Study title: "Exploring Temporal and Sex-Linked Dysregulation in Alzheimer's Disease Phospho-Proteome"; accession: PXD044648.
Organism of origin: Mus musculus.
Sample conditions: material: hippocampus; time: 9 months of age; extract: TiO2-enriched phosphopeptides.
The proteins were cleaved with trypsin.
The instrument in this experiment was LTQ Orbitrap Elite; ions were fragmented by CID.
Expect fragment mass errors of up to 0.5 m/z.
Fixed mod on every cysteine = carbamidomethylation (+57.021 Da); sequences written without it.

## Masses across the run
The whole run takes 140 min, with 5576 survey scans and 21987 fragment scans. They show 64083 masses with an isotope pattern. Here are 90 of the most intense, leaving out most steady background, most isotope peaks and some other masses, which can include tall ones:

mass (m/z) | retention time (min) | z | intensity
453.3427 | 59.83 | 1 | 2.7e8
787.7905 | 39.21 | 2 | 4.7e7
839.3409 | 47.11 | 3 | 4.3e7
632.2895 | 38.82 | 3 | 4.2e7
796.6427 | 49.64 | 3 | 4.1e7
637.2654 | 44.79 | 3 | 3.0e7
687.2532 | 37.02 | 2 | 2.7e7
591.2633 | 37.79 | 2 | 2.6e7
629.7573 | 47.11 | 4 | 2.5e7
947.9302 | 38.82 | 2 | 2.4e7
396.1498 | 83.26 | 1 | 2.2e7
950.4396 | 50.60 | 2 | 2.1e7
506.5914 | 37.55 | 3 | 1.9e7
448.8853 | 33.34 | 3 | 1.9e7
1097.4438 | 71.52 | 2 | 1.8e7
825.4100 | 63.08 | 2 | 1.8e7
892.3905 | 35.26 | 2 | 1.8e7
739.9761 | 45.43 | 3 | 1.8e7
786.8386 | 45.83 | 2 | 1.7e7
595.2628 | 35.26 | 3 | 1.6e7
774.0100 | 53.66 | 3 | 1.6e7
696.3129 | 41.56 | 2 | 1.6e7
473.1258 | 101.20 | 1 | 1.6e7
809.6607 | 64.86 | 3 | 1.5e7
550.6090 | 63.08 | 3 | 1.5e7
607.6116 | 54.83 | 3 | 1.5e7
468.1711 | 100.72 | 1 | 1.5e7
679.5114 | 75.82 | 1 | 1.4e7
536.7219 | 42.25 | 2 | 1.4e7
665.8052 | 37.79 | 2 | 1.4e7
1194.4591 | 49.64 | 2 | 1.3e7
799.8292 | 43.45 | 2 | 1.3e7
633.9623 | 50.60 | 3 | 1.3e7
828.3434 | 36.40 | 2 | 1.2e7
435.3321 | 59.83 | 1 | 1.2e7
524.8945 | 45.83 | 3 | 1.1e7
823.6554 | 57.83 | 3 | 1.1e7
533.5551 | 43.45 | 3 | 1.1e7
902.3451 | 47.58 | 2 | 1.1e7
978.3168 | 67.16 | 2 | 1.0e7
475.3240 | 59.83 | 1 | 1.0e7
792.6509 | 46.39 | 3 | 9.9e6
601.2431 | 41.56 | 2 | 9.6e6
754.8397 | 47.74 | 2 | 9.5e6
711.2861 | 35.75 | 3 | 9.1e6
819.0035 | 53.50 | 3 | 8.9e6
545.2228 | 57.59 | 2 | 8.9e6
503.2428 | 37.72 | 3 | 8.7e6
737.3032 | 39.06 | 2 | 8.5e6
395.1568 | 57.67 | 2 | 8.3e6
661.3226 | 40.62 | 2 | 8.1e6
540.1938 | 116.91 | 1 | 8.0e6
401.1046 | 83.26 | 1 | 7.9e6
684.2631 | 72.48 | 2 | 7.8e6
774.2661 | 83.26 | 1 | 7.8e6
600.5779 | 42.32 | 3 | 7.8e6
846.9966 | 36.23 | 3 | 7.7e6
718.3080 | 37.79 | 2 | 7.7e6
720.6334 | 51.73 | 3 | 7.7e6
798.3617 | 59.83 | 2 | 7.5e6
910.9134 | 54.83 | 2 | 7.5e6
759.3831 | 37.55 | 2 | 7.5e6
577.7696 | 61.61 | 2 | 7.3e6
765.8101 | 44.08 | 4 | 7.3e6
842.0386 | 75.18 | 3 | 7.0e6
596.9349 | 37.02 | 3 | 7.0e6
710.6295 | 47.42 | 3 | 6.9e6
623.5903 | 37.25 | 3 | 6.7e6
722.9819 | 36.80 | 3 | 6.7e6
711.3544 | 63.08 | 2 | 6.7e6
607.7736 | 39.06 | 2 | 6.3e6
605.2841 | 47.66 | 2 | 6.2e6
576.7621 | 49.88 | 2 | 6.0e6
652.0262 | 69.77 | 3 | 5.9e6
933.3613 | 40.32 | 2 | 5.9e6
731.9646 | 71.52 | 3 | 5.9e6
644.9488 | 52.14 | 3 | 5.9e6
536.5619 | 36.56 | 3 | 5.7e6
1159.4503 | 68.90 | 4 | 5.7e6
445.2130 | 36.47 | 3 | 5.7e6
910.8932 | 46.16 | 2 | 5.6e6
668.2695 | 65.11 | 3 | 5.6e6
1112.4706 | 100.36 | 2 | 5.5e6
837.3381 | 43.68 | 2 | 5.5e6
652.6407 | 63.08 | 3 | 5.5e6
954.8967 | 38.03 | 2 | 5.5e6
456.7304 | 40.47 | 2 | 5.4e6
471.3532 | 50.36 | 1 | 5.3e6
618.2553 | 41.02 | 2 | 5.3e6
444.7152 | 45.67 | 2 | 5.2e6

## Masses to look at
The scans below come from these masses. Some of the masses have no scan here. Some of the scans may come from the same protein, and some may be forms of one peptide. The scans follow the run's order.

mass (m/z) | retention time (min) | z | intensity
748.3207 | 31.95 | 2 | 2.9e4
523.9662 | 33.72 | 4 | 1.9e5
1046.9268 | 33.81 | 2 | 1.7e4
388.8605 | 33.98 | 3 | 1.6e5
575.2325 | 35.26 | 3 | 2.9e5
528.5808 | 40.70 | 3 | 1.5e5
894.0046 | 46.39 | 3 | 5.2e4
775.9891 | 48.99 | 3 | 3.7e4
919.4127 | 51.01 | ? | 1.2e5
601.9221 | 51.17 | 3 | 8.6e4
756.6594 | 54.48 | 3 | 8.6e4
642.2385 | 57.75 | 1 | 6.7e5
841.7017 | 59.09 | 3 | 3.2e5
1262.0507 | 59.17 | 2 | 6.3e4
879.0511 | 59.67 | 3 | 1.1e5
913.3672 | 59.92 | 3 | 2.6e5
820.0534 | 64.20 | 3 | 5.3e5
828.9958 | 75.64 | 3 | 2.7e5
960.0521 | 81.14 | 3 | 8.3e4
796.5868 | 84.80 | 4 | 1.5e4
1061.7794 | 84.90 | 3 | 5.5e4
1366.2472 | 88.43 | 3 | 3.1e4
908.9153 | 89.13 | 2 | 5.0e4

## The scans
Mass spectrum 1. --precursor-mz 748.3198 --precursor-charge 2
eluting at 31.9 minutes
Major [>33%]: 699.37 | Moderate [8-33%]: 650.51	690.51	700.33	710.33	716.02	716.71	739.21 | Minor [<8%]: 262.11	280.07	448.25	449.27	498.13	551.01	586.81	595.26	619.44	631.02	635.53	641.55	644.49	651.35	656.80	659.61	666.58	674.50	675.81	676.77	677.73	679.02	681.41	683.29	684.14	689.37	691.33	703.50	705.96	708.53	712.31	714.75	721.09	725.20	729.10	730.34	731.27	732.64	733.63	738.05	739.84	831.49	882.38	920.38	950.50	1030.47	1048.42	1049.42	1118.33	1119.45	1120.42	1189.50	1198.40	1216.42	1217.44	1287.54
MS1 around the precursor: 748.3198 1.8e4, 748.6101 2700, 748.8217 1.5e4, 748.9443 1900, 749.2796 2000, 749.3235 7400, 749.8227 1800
Marked peaks:
699.37 → p-H3PO4^2
739.21 → p-H2O^2
1216.42 → y11
262.11 → b3-H2O
1048.42 → y9
280.07 → b3
448.25 → b5
1119.45 → y10
498.13 → y4
1217.44 → y11 13C
1189.50 → y12-H3PO4
1287.54 → y12
831.49 → b9
950.50 → y9-H3PO4
1120.42 → y10 13C
1049.42 → y9 13C
Assignment: HAAPAPSAKS[Phospho]S[Phospho]PSK (uncertain, 55%); else HAAPAPSAKS[Phospho]SPS[Phospho]K (outside chance, 20%); else HAAPAPSAKSS[Phospho]PS[Phospho]K (outside chance, 15%); else HAAPAPS[Phospho]AKSS[Phospho]PSK (outside chance, 5%)
The peaks do not settle the modification site.

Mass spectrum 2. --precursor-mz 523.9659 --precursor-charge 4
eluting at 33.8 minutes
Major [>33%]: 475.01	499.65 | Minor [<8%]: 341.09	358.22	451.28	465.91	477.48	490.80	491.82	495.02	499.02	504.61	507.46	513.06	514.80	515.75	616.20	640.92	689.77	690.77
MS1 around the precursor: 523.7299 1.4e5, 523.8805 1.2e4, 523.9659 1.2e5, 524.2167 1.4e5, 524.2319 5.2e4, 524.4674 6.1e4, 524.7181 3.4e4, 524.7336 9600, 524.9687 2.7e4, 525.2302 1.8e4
Marked peaks:
499.65 → p-H3PO4^4
Assignment: REGKEDEAS[Phospho]T[Phospho]DVDEKPK (probable, 90%)

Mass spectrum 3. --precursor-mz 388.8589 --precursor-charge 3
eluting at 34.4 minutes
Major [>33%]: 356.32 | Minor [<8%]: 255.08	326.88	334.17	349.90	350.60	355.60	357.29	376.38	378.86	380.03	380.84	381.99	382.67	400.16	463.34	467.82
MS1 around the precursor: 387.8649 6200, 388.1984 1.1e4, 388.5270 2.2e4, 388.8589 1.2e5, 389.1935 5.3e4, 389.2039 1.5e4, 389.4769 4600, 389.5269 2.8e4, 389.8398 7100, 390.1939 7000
Marked peaks: none made
Assignment: not identified

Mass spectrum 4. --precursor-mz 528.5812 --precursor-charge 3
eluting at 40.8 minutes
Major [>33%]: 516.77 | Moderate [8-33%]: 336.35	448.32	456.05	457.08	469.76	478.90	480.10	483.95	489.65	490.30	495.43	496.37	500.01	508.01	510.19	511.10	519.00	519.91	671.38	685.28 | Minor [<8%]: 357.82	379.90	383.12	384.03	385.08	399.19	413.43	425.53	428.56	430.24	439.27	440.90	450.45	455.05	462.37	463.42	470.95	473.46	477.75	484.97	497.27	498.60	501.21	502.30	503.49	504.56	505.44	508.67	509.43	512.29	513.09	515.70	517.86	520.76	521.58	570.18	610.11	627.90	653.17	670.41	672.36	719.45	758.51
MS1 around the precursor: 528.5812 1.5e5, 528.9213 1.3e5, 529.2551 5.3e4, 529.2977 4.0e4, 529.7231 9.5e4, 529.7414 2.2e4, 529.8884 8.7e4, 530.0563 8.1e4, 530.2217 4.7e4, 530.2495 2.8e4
Marked peaks:
495.43 → p-H3PO4^3
457.08 → b9^2 or b10-H3PO4^2
671.38 → y6
478.90 → y9^2
448.32 → b9-H2O^2
336.35 → y6^2
672.36 → y6 13C
670.41 → b14-H3PO4^2
383.12 → b3
Assignment: KS[Phospho]STGSPTSPINAEK (outside chance, 35%); else KSS[Phospho]TGSPTSPINAEK (outside chance, 30%); else KSSTGS[Phospho]PTSPINAEK (outside chance, 25%); else KSST[Phospho]GSPTSPINAEK (outside chance, 10%)
The peaks do not settle the modification site.

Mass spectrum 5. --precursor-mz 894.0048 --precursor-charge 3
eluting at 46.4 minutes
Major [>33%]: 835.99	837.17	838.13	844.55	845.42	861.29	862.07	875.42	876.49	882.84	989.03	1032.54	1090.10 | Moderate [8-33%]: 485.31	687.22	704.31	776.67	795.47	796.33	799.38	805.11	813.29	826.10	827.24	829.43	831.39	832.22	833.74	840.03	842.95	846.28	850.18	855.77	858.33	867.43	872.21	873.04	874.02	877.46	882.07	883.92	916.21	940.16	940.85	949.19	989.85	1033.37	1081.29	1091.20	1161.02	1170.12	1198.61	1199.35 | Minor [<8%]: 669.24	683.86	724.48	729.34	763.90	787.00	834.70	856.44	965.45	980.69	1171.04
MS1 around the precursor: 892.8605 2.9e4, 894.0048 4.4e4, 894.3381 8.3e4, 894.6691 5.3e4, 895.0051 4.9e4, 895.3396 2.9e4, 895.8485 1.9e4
Marked peaks:
882.84 → y16^2
989.03 → y18^2 or b19^2
837.17 → b17^2
1032.54 → y19^2
875.42 → y24^3
1090.10 → y20^2
861.29 → p-H3PO4^3
1198.61 → y22^2
799.38 → b16-H2O^2 or y22^3
704.31 → y6 or b7
1170.12 → y21^2
916.21 → b9
1199.35 → b12
1161.02 → b23-H3PO4^2 or y21-H2O^2
776.67 → y14^2
687.22 → b7-NH3 or y6-NH3
683.86 → y12^2
Assignment: GLNGCDSPDPDADDSVGHS[Phospho]PESEDK (uncertain, 50%); else GLNGCDSPDPDADDS[Phospho]VGHSPESEDK (outside chance, 25%); else GLNGCDSPDPDADDSVGHSPES[Phospho]EDK (outside chance, 25%)
The peaks do not settle the modification site.

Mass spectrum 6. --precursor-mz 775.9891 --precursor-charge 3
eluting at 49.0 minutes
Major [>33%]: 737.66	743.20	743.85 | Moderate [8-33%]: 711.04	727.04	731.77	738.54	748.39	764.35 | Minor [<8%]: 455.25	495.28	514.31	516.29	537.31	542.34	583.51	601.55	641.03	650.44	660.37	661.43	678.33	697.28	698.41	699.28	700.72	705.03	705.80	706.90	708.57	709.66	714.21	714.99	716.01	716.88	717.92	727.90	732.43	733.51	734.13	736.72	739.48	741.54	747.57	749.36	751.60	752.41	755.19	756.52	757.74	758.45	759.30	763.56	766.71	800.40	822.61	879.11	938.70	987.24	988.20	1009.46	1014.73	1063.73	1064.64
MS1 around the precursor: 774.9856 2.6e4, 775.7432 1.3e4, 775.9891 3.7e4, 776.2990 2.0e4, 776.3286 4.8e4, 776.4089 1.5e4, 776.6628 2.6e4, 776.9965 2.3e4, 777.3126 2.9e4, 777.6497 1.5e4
Marked peaks:
743.20 → p-H3PO4^3
764.35 → b12^2
455.25 → y4
1009.46 → y9
Assignment: QEES[Phospho]ES[Phospho]PVDRPLTENPPNK (probable, 95%)

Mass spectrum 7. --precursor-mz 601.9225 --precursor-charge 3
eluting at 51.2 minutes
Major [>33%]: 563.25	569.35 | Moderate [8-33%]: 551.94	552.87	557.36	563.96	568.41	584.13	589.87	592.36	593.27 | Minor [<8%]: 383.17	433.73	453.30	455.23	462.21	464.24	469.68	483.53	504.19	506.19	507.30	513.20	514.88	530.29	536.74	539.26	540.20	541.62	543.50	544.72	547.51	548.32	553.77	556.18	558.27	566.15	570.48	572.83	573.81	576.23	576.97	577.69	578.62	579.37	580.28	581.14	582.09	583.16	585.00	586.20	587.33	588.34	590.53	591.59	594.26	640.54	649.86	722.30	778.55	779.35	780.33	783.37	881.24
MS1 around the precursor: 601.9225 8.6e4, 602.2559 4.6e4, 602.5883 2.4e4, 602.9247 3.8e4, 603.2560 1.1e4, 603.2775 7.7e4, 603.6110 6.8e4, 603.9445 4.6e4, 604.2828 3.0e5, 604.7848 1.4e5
Marked peaks:
569.35 → p-H3PO4^3
557.36 → b12-H3PO4^2
593.27 → y5
583.16 → b6-H3PO4
506.19 → y4
779.35 → y7
722.30 → y6
464.24 → b10-H3PO4^2
783.37 → b8-H3PO4
881.24 → b8
780.33 → y7 13C
507.30 → y4 13C
Assignment: T[Phospho]HSTSSSIGSGESPFSR (outside chance, 35%); else THS[Phospho]TSSSIGSGESPFSR (outside chance, 20%); else THSTSSS[Phospho]IGSGESPFSR (outside chance, 10%); else THSTSS[Phospho]SIGSGESPFSR (outside chance, 10%)
The peaks do not settle the modification site.

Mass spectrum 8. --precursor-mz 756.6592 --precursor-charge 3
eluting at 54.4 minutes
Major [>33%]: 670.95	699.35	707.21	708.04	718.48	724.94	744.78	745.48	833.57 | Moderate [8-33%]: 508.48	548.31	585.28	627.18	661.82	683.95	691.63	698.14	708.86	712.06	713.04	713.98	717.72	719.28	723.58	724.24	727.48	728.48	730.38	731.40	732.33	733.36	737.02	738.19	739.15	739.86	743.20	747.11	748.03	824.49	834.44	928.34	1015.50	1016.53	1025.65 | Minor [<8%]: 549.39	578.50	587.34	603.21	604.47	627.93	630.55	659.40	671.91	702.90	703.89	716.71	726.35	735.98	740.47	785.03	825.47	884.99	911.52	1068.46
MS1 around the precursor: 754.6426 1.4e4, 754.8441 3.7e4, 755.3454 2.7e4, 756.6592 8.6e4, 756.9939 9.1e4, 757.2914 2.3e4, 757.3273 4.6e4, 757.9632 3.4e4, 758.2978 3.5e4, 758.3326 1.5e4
Marked peaks:
670.95 → y12^2
833.57 → y15^2
724.24 → p-H3PO4^3
730.38 → y6
508.48 → b10^2
928.34 → b9
1015.50 → b10
731.40 → y6 13C
585.28 → b6-H2O
727.48 → y13^2
627.18 → y11^2 or b13-H2O^2
603.21 → b6
587.34 → b12^2
735.98 → y14-H3PO4^2
Assignment: SLSNSNPDISGTPTS[Phospho]PDDEVR (uncertain, 55%); else SLSNSNPDIS[Phospho]GTPTSPDDEVR (outside chance, 15%); else SLSNSNPDISGT[Phospho]PTSPDDEVR (outside chance, 10%); else SLSNSNPDISGTPT[Phospho]SPDDEVR (outside chance, 10%)
The peaks do not settle the modification site.

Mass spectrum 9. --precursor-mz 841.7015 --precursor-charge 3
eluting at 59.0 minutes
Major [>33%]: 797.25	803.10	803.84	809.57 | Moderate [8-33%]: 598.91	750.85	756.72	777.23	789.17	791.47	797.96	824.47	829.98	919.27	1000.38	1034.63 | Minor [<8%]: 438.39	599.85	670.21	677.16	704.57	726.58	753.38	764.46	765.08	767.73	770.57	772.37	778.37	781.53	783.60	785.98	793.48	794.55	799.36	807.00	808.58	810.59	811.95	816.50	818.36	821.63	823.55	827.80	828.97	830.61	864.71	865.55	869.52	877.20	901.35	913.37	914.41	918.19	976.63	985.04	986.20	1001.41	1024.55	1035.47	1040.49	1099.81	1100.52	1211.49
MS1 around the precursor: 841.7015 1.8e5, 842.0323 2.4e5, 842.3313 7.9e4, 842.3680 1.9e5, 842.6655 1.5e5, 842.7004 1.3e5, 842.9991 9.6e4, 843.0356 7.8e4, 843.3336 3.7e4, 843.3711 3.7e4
Marked peaks:
797.25 → b14-H2O^2 or b14-NH3^2
1034.63 → y18^2
598.91 → y11^2
777.23 → b7-H2O
756.72 → b14-H3PO4^2
1000.38 → y9
1001.41 → y9 13C
913.37 → y8
799.36 → y7
670.21 → y6
914.41 → y8 13C
Assignment: EPTKPLES[Phospho]PTS[Phospho]PVSNETTSSFK (favoured, 65%); else EPTKPLESPT[Phospho]S[Phospho]PVSNETTSSFK (outside chance, 10%); else EPTKPLES[Phospho]PT[Phospho]SPVSNETTSSFK (outside chance, 10%)
The peaks do not settle the modification site.

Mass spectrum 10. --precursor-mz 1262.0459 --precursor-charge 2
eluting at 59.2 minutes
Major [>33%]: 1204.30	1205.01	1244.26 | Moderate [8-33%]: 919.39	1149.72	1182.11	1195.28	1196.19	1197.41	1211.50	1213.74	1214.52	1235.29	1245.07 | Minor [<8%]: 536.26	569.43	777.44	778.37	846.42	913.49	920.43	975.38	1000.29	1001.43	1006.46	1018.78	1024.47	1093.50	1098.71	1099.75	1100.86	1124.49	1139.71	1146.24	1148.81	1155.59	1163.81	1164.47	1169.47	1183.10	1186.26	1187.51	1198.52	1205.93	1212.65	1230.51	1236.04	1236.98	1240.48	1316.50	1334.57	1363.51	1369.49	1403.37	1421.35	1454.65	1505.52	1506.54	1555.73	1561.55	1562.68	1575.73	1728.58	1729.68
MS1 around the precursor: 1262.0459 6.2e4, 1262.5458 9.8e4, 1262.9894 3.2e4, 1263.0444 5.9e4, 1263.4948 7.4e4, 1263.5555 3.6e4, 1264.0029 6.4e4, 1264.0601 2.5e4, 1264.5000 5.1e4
Marked peaks:
1196.19 → y11
1505.52 → b13-H2O
1098.71 → y19^2
777.44 → b7-H2O
1000.29 → y9
1728.58 → y15
1561.55 → y14
1363.51 → y12
913.49 → y8
1001.43 → y9 13C
569.43 → y5
1729.68 → y15 13C
536.26 → b5-NH3
Assignment: EPTKPLES[Phospho]PTS[Phospho]PVSNETTSSFK (favoured, 65%); else EPTKPLESPT[Phospho]S[Phospho]PVSNETTSSFK (outside chance, 10%); else EPTKPLES[Phospho]PT[Phospho]SPVSNETTSSFK (outside chance, 5%)
The peaks do not settle the modification site.

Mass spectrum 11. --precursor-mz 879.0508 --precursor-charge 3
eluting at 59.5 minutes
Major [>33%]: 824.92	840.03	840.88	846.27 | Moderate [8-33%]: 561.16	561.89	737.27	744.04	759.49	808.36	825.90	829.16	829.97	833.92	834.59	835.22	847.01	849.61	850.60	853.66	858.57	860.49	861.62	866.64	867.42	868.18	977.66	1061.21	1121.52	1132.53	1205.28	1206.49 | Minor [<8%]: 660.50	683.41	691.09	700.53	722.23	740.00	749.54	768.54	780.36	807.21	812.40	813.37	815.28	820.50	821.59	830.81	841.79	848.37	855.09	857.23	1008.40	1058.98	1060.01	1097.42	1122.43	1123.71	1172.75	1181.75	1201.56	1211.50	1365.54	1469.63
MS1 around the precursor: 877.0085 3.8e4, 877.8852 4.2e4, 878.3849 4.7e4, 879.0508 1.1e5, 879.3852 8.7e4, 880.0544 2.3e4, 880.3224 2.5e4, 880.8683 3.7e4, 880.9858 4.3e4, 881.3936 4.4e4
Marked peaks:
840.88 → b15-H2O^2
846.27 → p-H3PO4^3
866.64 → y7
977.66 → y17^2
1205.28 → y22-H3PO4^2
1121.52 → y10
737.27 → y6
744.04 → y13^2
1061.21 → y18^2
1132.53 → b21-H3PO4^2 or b10-NH3
1060.01 → b19^2
1469.63 → y13-NH3
660.50 → y12^2
848.37 → y7-H2O
1122.43 → y10 13C
Assignment: QSLGES[Phospho]PRTLS[Phospho]PTPSAEGYQDVR (uncertain, 50%); else QS[Phospho]LGESPRTLS[Phospho]PTPSAEGYQDVR (outside chance, 15%); else QSLGES[Phospho]PRTLSPT[Phospho]PSAEGYQDVR (outside chance, 15%)
The peaks do not settle the modification site.

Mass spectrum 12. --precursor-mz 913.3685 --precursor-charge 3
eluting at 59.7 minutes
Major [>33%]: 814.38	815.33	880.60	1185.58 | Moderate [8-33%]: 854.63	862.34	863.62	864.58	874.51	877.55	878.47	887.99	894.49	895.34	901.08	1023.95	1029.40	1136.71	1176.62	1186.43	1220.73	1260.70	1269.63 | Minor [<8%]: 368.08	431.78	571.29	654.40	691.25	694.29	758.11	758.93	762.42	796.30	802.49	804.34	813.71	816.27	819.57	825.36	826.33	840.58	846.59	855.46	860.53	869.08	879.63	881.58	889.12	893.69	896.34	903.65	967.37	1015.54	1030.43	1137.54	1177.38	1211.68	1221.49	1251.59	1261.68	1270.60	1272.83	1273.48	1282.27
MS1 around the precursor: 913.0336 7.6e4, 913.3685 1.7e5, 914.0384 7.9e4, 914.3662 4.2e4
Marked peaks:
880.60 → p-H3PO4^3
1185.58 → y20^2
1029.40 → y9
1260.70 → y22-H2O^2
1023.95 → y17^2
1269.63 → y22^2
1176.62 → y20-H2O^2
1220.73 → y22-H3PO4^2 or y21^2
1136.71 → y20-H3PO4^2 or y19^2
862.34 → y8
854.63 → b15^2
368.08 → b4
802.49 → y13^2
967.37 → y16^2
691.25 → b7
804.34 → b8
Assignment: AQPAPPELNSESEDY[Phospho]S[Phospho]PSSSETVR via the M+1 peak (outside chance, 35%); else AQPAPPELNS[Phospho]ESEDYS[Phospho]PSSSETVR via the M+1 peak (outside chance, 25%); else AQPAPPELNSES[Phospho]EDYS[Phospho]PSSSETVR via the M+1 peak (outside chance, 15%)
The peaks do not settle the modification site.

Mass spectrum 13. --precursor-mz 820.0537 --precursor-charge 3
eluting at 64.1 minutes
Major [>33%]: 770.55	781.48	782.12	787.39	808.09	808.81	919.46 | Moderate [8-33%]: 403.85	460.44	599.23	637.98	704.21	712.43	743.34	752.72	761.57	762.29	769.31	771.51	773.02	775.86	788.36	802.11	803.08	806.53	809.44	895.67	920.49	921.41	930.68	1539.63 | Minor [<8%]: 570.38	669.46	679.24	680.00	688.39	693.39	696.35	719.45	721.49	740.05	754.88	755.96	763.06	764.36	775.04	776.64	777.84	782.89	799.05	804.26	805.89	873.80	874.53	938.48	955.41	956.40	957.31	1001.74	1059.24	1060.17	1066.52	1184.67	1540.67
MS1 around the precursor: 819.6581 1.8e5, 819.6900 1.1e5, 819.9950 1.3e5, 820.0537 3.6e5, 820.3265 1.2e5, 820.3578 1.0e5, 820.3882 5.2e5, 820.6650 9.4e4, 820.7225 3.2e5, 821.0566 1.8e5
Marked peaks:
770.55 → y13^2
787.39 → p-H3PO4^3
919.46 → b9
808.09 → b15-H2O^2
920.49 → b9 13C
761.57 → y13-H2O^2
403.85 → b8^2
895.67 → y15^2
806.53 → b8
712.43 → y6
752.72 → b14^2
637.98 → b12^2
743.34 → b14-H2O^2
460.44 → b9^2
599.23 → y5
809.44 → y7-NH3
1539.63 → y13
930.68 → b17^2
1066.52 → y9-NH3
669.46 → b7
955.41 → y8
1540.67 → y13 13C
721.49 → y13-H3PO4^2
1001.74 → y17^2
688.39 → b13^2
1060.17 → y19-H3PO4^2
777.84 → y14-H3PO4^2
570.38 → b6
938.48 → y8-NH3
1059.24 → b20-H3PO4^2
1184.67 → y10
Assignment: PGSSQLVHIPEETQENISTS[Phospho]PK (favoured, 75%); else PGSSQLVHIPEETQENIS[Phospho]TSPK (outside chance, 15%); else PGSSQLVHIPEETQENIST[Phospho]SPK (outside chance, 10%)
The peaks do not settle the modification site.

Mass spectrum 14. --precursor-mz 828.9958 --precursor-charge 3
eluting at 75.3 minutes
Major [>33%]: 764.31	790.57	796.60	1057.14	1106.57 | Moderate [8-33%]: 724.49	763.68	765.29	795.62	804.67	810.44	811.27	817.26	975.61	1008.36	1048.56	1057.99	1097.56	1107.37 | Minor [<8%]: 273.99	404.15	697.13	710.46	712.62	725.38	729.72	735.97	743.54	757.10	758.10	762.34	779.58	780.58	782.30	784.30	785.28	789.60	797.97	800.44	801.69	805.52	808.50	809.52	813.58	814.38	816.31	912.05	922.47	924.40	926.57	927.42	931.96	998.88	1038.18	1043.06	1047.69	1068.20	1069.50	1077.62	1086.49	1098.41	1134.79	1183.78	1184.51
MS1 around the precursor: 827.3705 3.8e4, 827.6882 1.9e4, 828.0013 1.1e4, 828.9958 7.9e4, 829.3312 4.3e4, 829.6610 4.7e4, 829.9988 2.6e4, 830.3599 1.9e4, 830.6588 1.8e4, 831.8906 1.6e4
Marked peaks:
796.60 → p-H3PO4^3
764.31 → b13-H2O^2 or b13-NH3^2
1106.57 → y19^2
1057.14 → y18^2
724.49 → b12^2
1008.36 → y18-H3PO4^2
975.61 → y17^2
1097.56 → y19-H2O^2
808.50 → b14^2
273.99 → b2
1038.18 → y9
931.96 → y16^2
926.57 → y17-H3PO4^2
1134.79 → b20-H3PO4^2
Assignment: SWVYSPLHYSARPAS[Phospho]DGES[Phospho]DT (uncertain, 50%); else SWVYSPLHYSARPAS[Phospho]DGESDT[Phospho] (outside chance, 10%); else SWVYSPLHYSARPASDGES[Phospho]DT[Phospho] (outside chance, 5%); else SWVYS[Phospho]PLHYSARPAS[Phospho]DGESDT (outside chance, 5%)
The peaks do not settle the modification site.

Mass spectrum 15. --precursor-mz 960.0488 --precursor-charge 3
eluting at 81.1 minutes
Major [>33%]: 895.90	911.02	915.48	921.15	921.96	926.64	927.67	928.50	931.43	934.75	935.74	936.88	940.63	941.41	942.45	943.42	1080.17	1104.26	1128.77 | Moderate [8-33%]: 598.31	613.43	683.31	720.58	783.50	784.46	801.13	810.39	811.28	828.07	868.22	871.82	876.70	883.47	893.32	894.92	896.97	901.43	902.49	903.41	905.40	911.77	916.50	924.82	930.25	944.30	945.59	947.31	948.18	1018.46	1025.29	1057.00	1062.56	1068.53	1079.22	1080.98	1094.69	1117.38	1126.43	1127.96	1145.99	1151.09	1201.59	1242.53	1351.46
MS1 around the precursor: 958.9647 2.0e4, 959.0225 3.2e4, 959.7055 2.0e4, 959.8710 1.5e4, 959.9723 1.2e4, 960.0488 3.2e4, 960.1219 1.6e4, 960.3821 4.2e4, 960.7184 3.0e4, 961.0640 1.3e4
Marked peaks: none made
Assignment: not identified

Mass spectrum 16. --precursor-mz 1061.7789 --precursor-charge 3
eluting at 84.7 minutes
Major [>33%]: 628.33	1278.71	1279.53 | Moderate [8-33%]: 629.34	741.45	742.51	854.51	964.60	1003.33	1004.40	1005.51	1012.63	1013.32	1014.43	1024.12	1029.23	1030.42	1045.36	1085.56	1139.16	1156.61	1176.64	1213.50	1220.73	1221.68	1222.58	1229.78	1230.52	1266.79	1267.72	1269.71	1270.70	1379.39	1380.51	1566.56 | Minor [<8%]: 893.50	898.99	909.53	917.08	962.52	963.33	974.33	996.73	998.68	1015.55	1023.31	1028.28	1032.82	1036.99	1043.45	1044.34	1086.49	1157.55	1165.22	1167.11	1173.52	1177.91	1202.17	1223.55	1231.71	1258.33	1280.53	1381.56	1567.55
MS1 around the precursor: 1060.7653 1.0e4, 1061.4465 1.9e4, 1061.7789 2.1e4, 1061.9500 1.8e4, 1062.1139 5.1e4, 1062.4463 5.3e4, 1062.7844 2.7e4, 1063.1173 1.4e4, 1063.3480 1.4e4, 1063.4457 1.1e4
Marked peaks:
628.33 → y6
1278.71 → b23^2
629.34 → y6 13C
741.45 → y7
1014.43 → y9 or b18^2
1045.36 → y20^2
1229.78 → b23-H3PO4^2
1029.23 → p-H3PO4^3
1269.71 → b23-H2O^2
1156.61 → y11
1085.56 → y10
1005.51 → b18-H2O^2
742.51 → y7 13C
854.51 → y8
1202.17 → y23^2
1157.55 → y11 13C
1086.49 → y10 13C
Assignment: S[Phospho]DELQQQQGEEDGAGMEDAACLLPGADLR (probable, 90%)

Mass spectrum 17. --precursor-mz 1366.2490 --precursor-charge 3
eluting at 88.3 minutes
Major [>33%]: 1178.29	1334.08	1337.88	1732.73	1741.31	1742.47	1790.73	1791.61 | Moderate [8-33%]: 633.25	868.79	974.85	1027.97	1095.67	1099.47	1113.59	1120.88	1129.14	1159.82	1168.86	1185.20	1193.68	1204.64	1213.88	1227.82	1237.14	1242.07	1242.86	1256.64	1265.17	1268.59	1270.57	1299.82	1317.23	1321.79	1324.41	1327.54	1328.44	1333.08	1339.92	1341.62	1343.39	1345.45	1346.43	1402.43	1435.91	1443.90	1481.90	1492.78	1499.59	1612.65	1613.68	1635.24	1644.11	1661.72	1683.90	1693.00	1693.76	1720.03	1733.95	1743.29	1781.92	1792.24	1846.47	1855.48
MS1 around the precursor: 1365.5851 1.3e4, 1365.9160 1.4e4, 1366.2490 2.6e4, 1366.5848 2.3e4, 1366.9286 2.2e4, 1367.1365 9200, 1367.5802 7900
Marked peaks:
1790.73 → y32^2
1742.47 → y31^2
1178.29 → y20^2
1334.08 → y23^2
1341.62 → b13-NH3
1327.54 → y36^3
1693.00 → y30^2
1242.07 → y21^2
1402.43 → y12
1781.92 → y32-H2O^2
1443.90 → y26-H3PO4^2
1855.48 → y33^2
1635.24 → y29^2
1613.68 → b16
1270.57 → y11-NH3
633.25 → y5
1492.78 → y26^2
Assignment: DSALEPVN[Deamidated]GEVMDAALKPSLTT[Phospho]EDEDS[Phospho]TSEGLEEDLK via the M+1 peak (outside chance, 30%); else DSALEPVNGEVMDAALKPS[Phospho]LTTEDEDSTS[Phospho]EGLEEDLK via the M+2 peak (outside chance, 20%); else DSALEPVNGEVMDAALKPSLTTEDEDS[Phospho]TS[Phospho]EGLEEDLK via the M+2 peak (outside chance, 10%); else DSALEPVNGEVMDAALKPSLT[Phospho]TEDEDSTS[Phospho]EGLEEDLK via the M+2 peak (outside chance, 5%)

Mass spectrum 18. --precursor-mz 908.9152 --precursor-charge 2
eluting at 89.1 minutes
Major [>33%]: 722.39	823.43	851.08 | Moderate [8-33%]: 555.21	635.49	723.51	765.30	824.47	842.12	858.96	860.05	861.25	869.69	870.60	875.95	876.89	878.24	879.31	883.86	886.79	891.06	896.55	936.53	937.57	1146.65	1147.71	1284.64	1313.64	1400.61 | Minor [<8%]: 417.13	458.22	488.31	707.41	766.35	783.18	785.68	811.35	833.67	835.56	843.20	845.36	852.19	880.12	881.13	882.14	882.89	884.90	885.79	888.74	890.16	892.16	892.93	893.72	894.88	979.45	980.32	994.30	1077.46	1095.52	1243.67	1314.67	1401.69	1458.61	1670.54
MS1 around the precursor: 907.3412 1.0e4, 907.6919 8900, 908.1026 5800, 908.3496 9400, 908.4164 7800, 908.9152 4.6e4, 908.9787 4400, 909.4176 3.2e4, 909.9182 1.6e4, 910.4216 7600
Marked peaks:
851.08 → y15^2
823.43 → y7
722.39 → y6
1146.65 → y10
936.53 → y8
1147.71 → y10 13C
765.30 → y13^2
824.47 → y7 13C
723.51 → y6 13C
937.57 → y8 13C
1313.64 → y11
1400.61 → y12
635.49 → y5
994.30 → b9
417.13 → b4
1314.67 → y11 13C
1077.46 → b10-H2O
488.31 → y4
1095.52 → b10
783.18 → b8-H3PO4
1401.69 → y12 13C
1458.61 → b13
Assignment: DGDESS[Phospho]PILTSFELVK (probable, 90%); else DGDES[Phospho]SPILTSFELVK (outside chance, 10%)
The peaks do not settle the modification site.

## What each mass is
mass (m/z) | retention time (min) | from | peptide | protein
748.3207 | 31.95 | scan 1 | HAAPAPSAKS[Phospho]S[Phospho]PSK (site uncertain) | Crmp1
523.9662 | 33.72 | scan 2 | REGKEDEAS[Phospho]T[Phospho]DVDEKPK | Slc16a1
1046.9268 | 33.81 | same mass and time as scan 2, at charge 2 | REGKEDEAS[Phospho]T[Phospho]DVDEKPK | Slc16a1
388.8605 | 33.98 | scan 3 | unlabelled | -
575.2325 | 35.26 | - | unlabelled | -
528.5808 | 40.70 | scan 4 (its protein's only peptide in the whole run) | KS[Phospho]STGSPTSPINAEK (site uncertain) | Mylk (rests on one peptide)
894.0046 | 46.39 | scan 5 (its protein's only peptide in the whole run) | GLNGCDSPDPDADDSVGHS[Phospho]PESEDK (site uncertain) | Mef2c (rests on one peptide)
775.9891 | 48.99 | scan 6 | QEES[Phospho]ES[Phospho]PVDRPLTENPPNK | Srpk1
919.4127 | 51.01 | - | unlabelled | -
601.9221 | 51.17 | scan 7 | T[Phospho]HSTSSSIGSGESPFSR (only a guess) | Ndrg3, if the peptide is right
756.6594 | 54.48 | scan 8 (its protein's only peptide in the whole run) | SLSNSNPDISGTPTS[Phospho]PDDEVR (site uncertain) | Dock7 (rests on one peptide)
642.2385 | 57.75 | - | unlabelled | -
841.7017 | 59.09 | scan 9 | EPTKPLES[Phospho]PTS[Phospho]PVSNETTSSFK (site uncertain) | Akap12
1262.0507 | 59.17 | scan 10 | EPTKPLES[Phospho]PTS[Phospho]PVSNETTSSFK (uncertain) | Akap12, if the peptide is right
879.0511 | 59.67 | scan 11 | QSLGES[Phospho]PRTLS[Phospho]PTPSAEGYQDVR (uncertain) | Ablim1, if the peptide is right
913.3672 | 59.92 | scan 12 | AQPAPPELNSESEDY[Phospho]S[Phospho]PSSSETVR via the M+1 peak (only a guess) | Dclk1, if the peptide is right
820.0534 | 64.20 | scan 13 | PGSSQLVHIPEETQENISTS[Phospho]PK (site uncertain) | Plppr4
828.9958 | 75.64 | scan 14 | SWVYSPLHYSARPAS[Phospho]DGES[Phospho]DT (only a guess) | Pip5k1c, if the peptide is right
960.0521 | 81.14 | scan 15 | unlabelled | -
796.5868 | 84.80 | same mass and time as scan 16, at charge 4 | S[Phospho]DELQQQQGEEDGAGMEDAACLLPGADLR | Tmcc2
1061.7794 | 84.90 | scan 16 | S[Phospho]DELQQQQGEEDGAGMEDAACLLPGADLR | Tmcc2
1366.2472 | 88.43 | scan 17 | DSALEPVN[Deamidated]GEVMDAALKPSLTT[Phospho]EDEDS[Phospho]TSEGLEEDLK via the M+1 peak (only a guess) | Fam169a, if the peptide is right
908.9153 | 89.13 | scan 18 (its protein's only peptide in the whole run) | DGDESS[Phospho]PILTSFELVK (site uncertain) | Pik3c3 (rests on one peptide)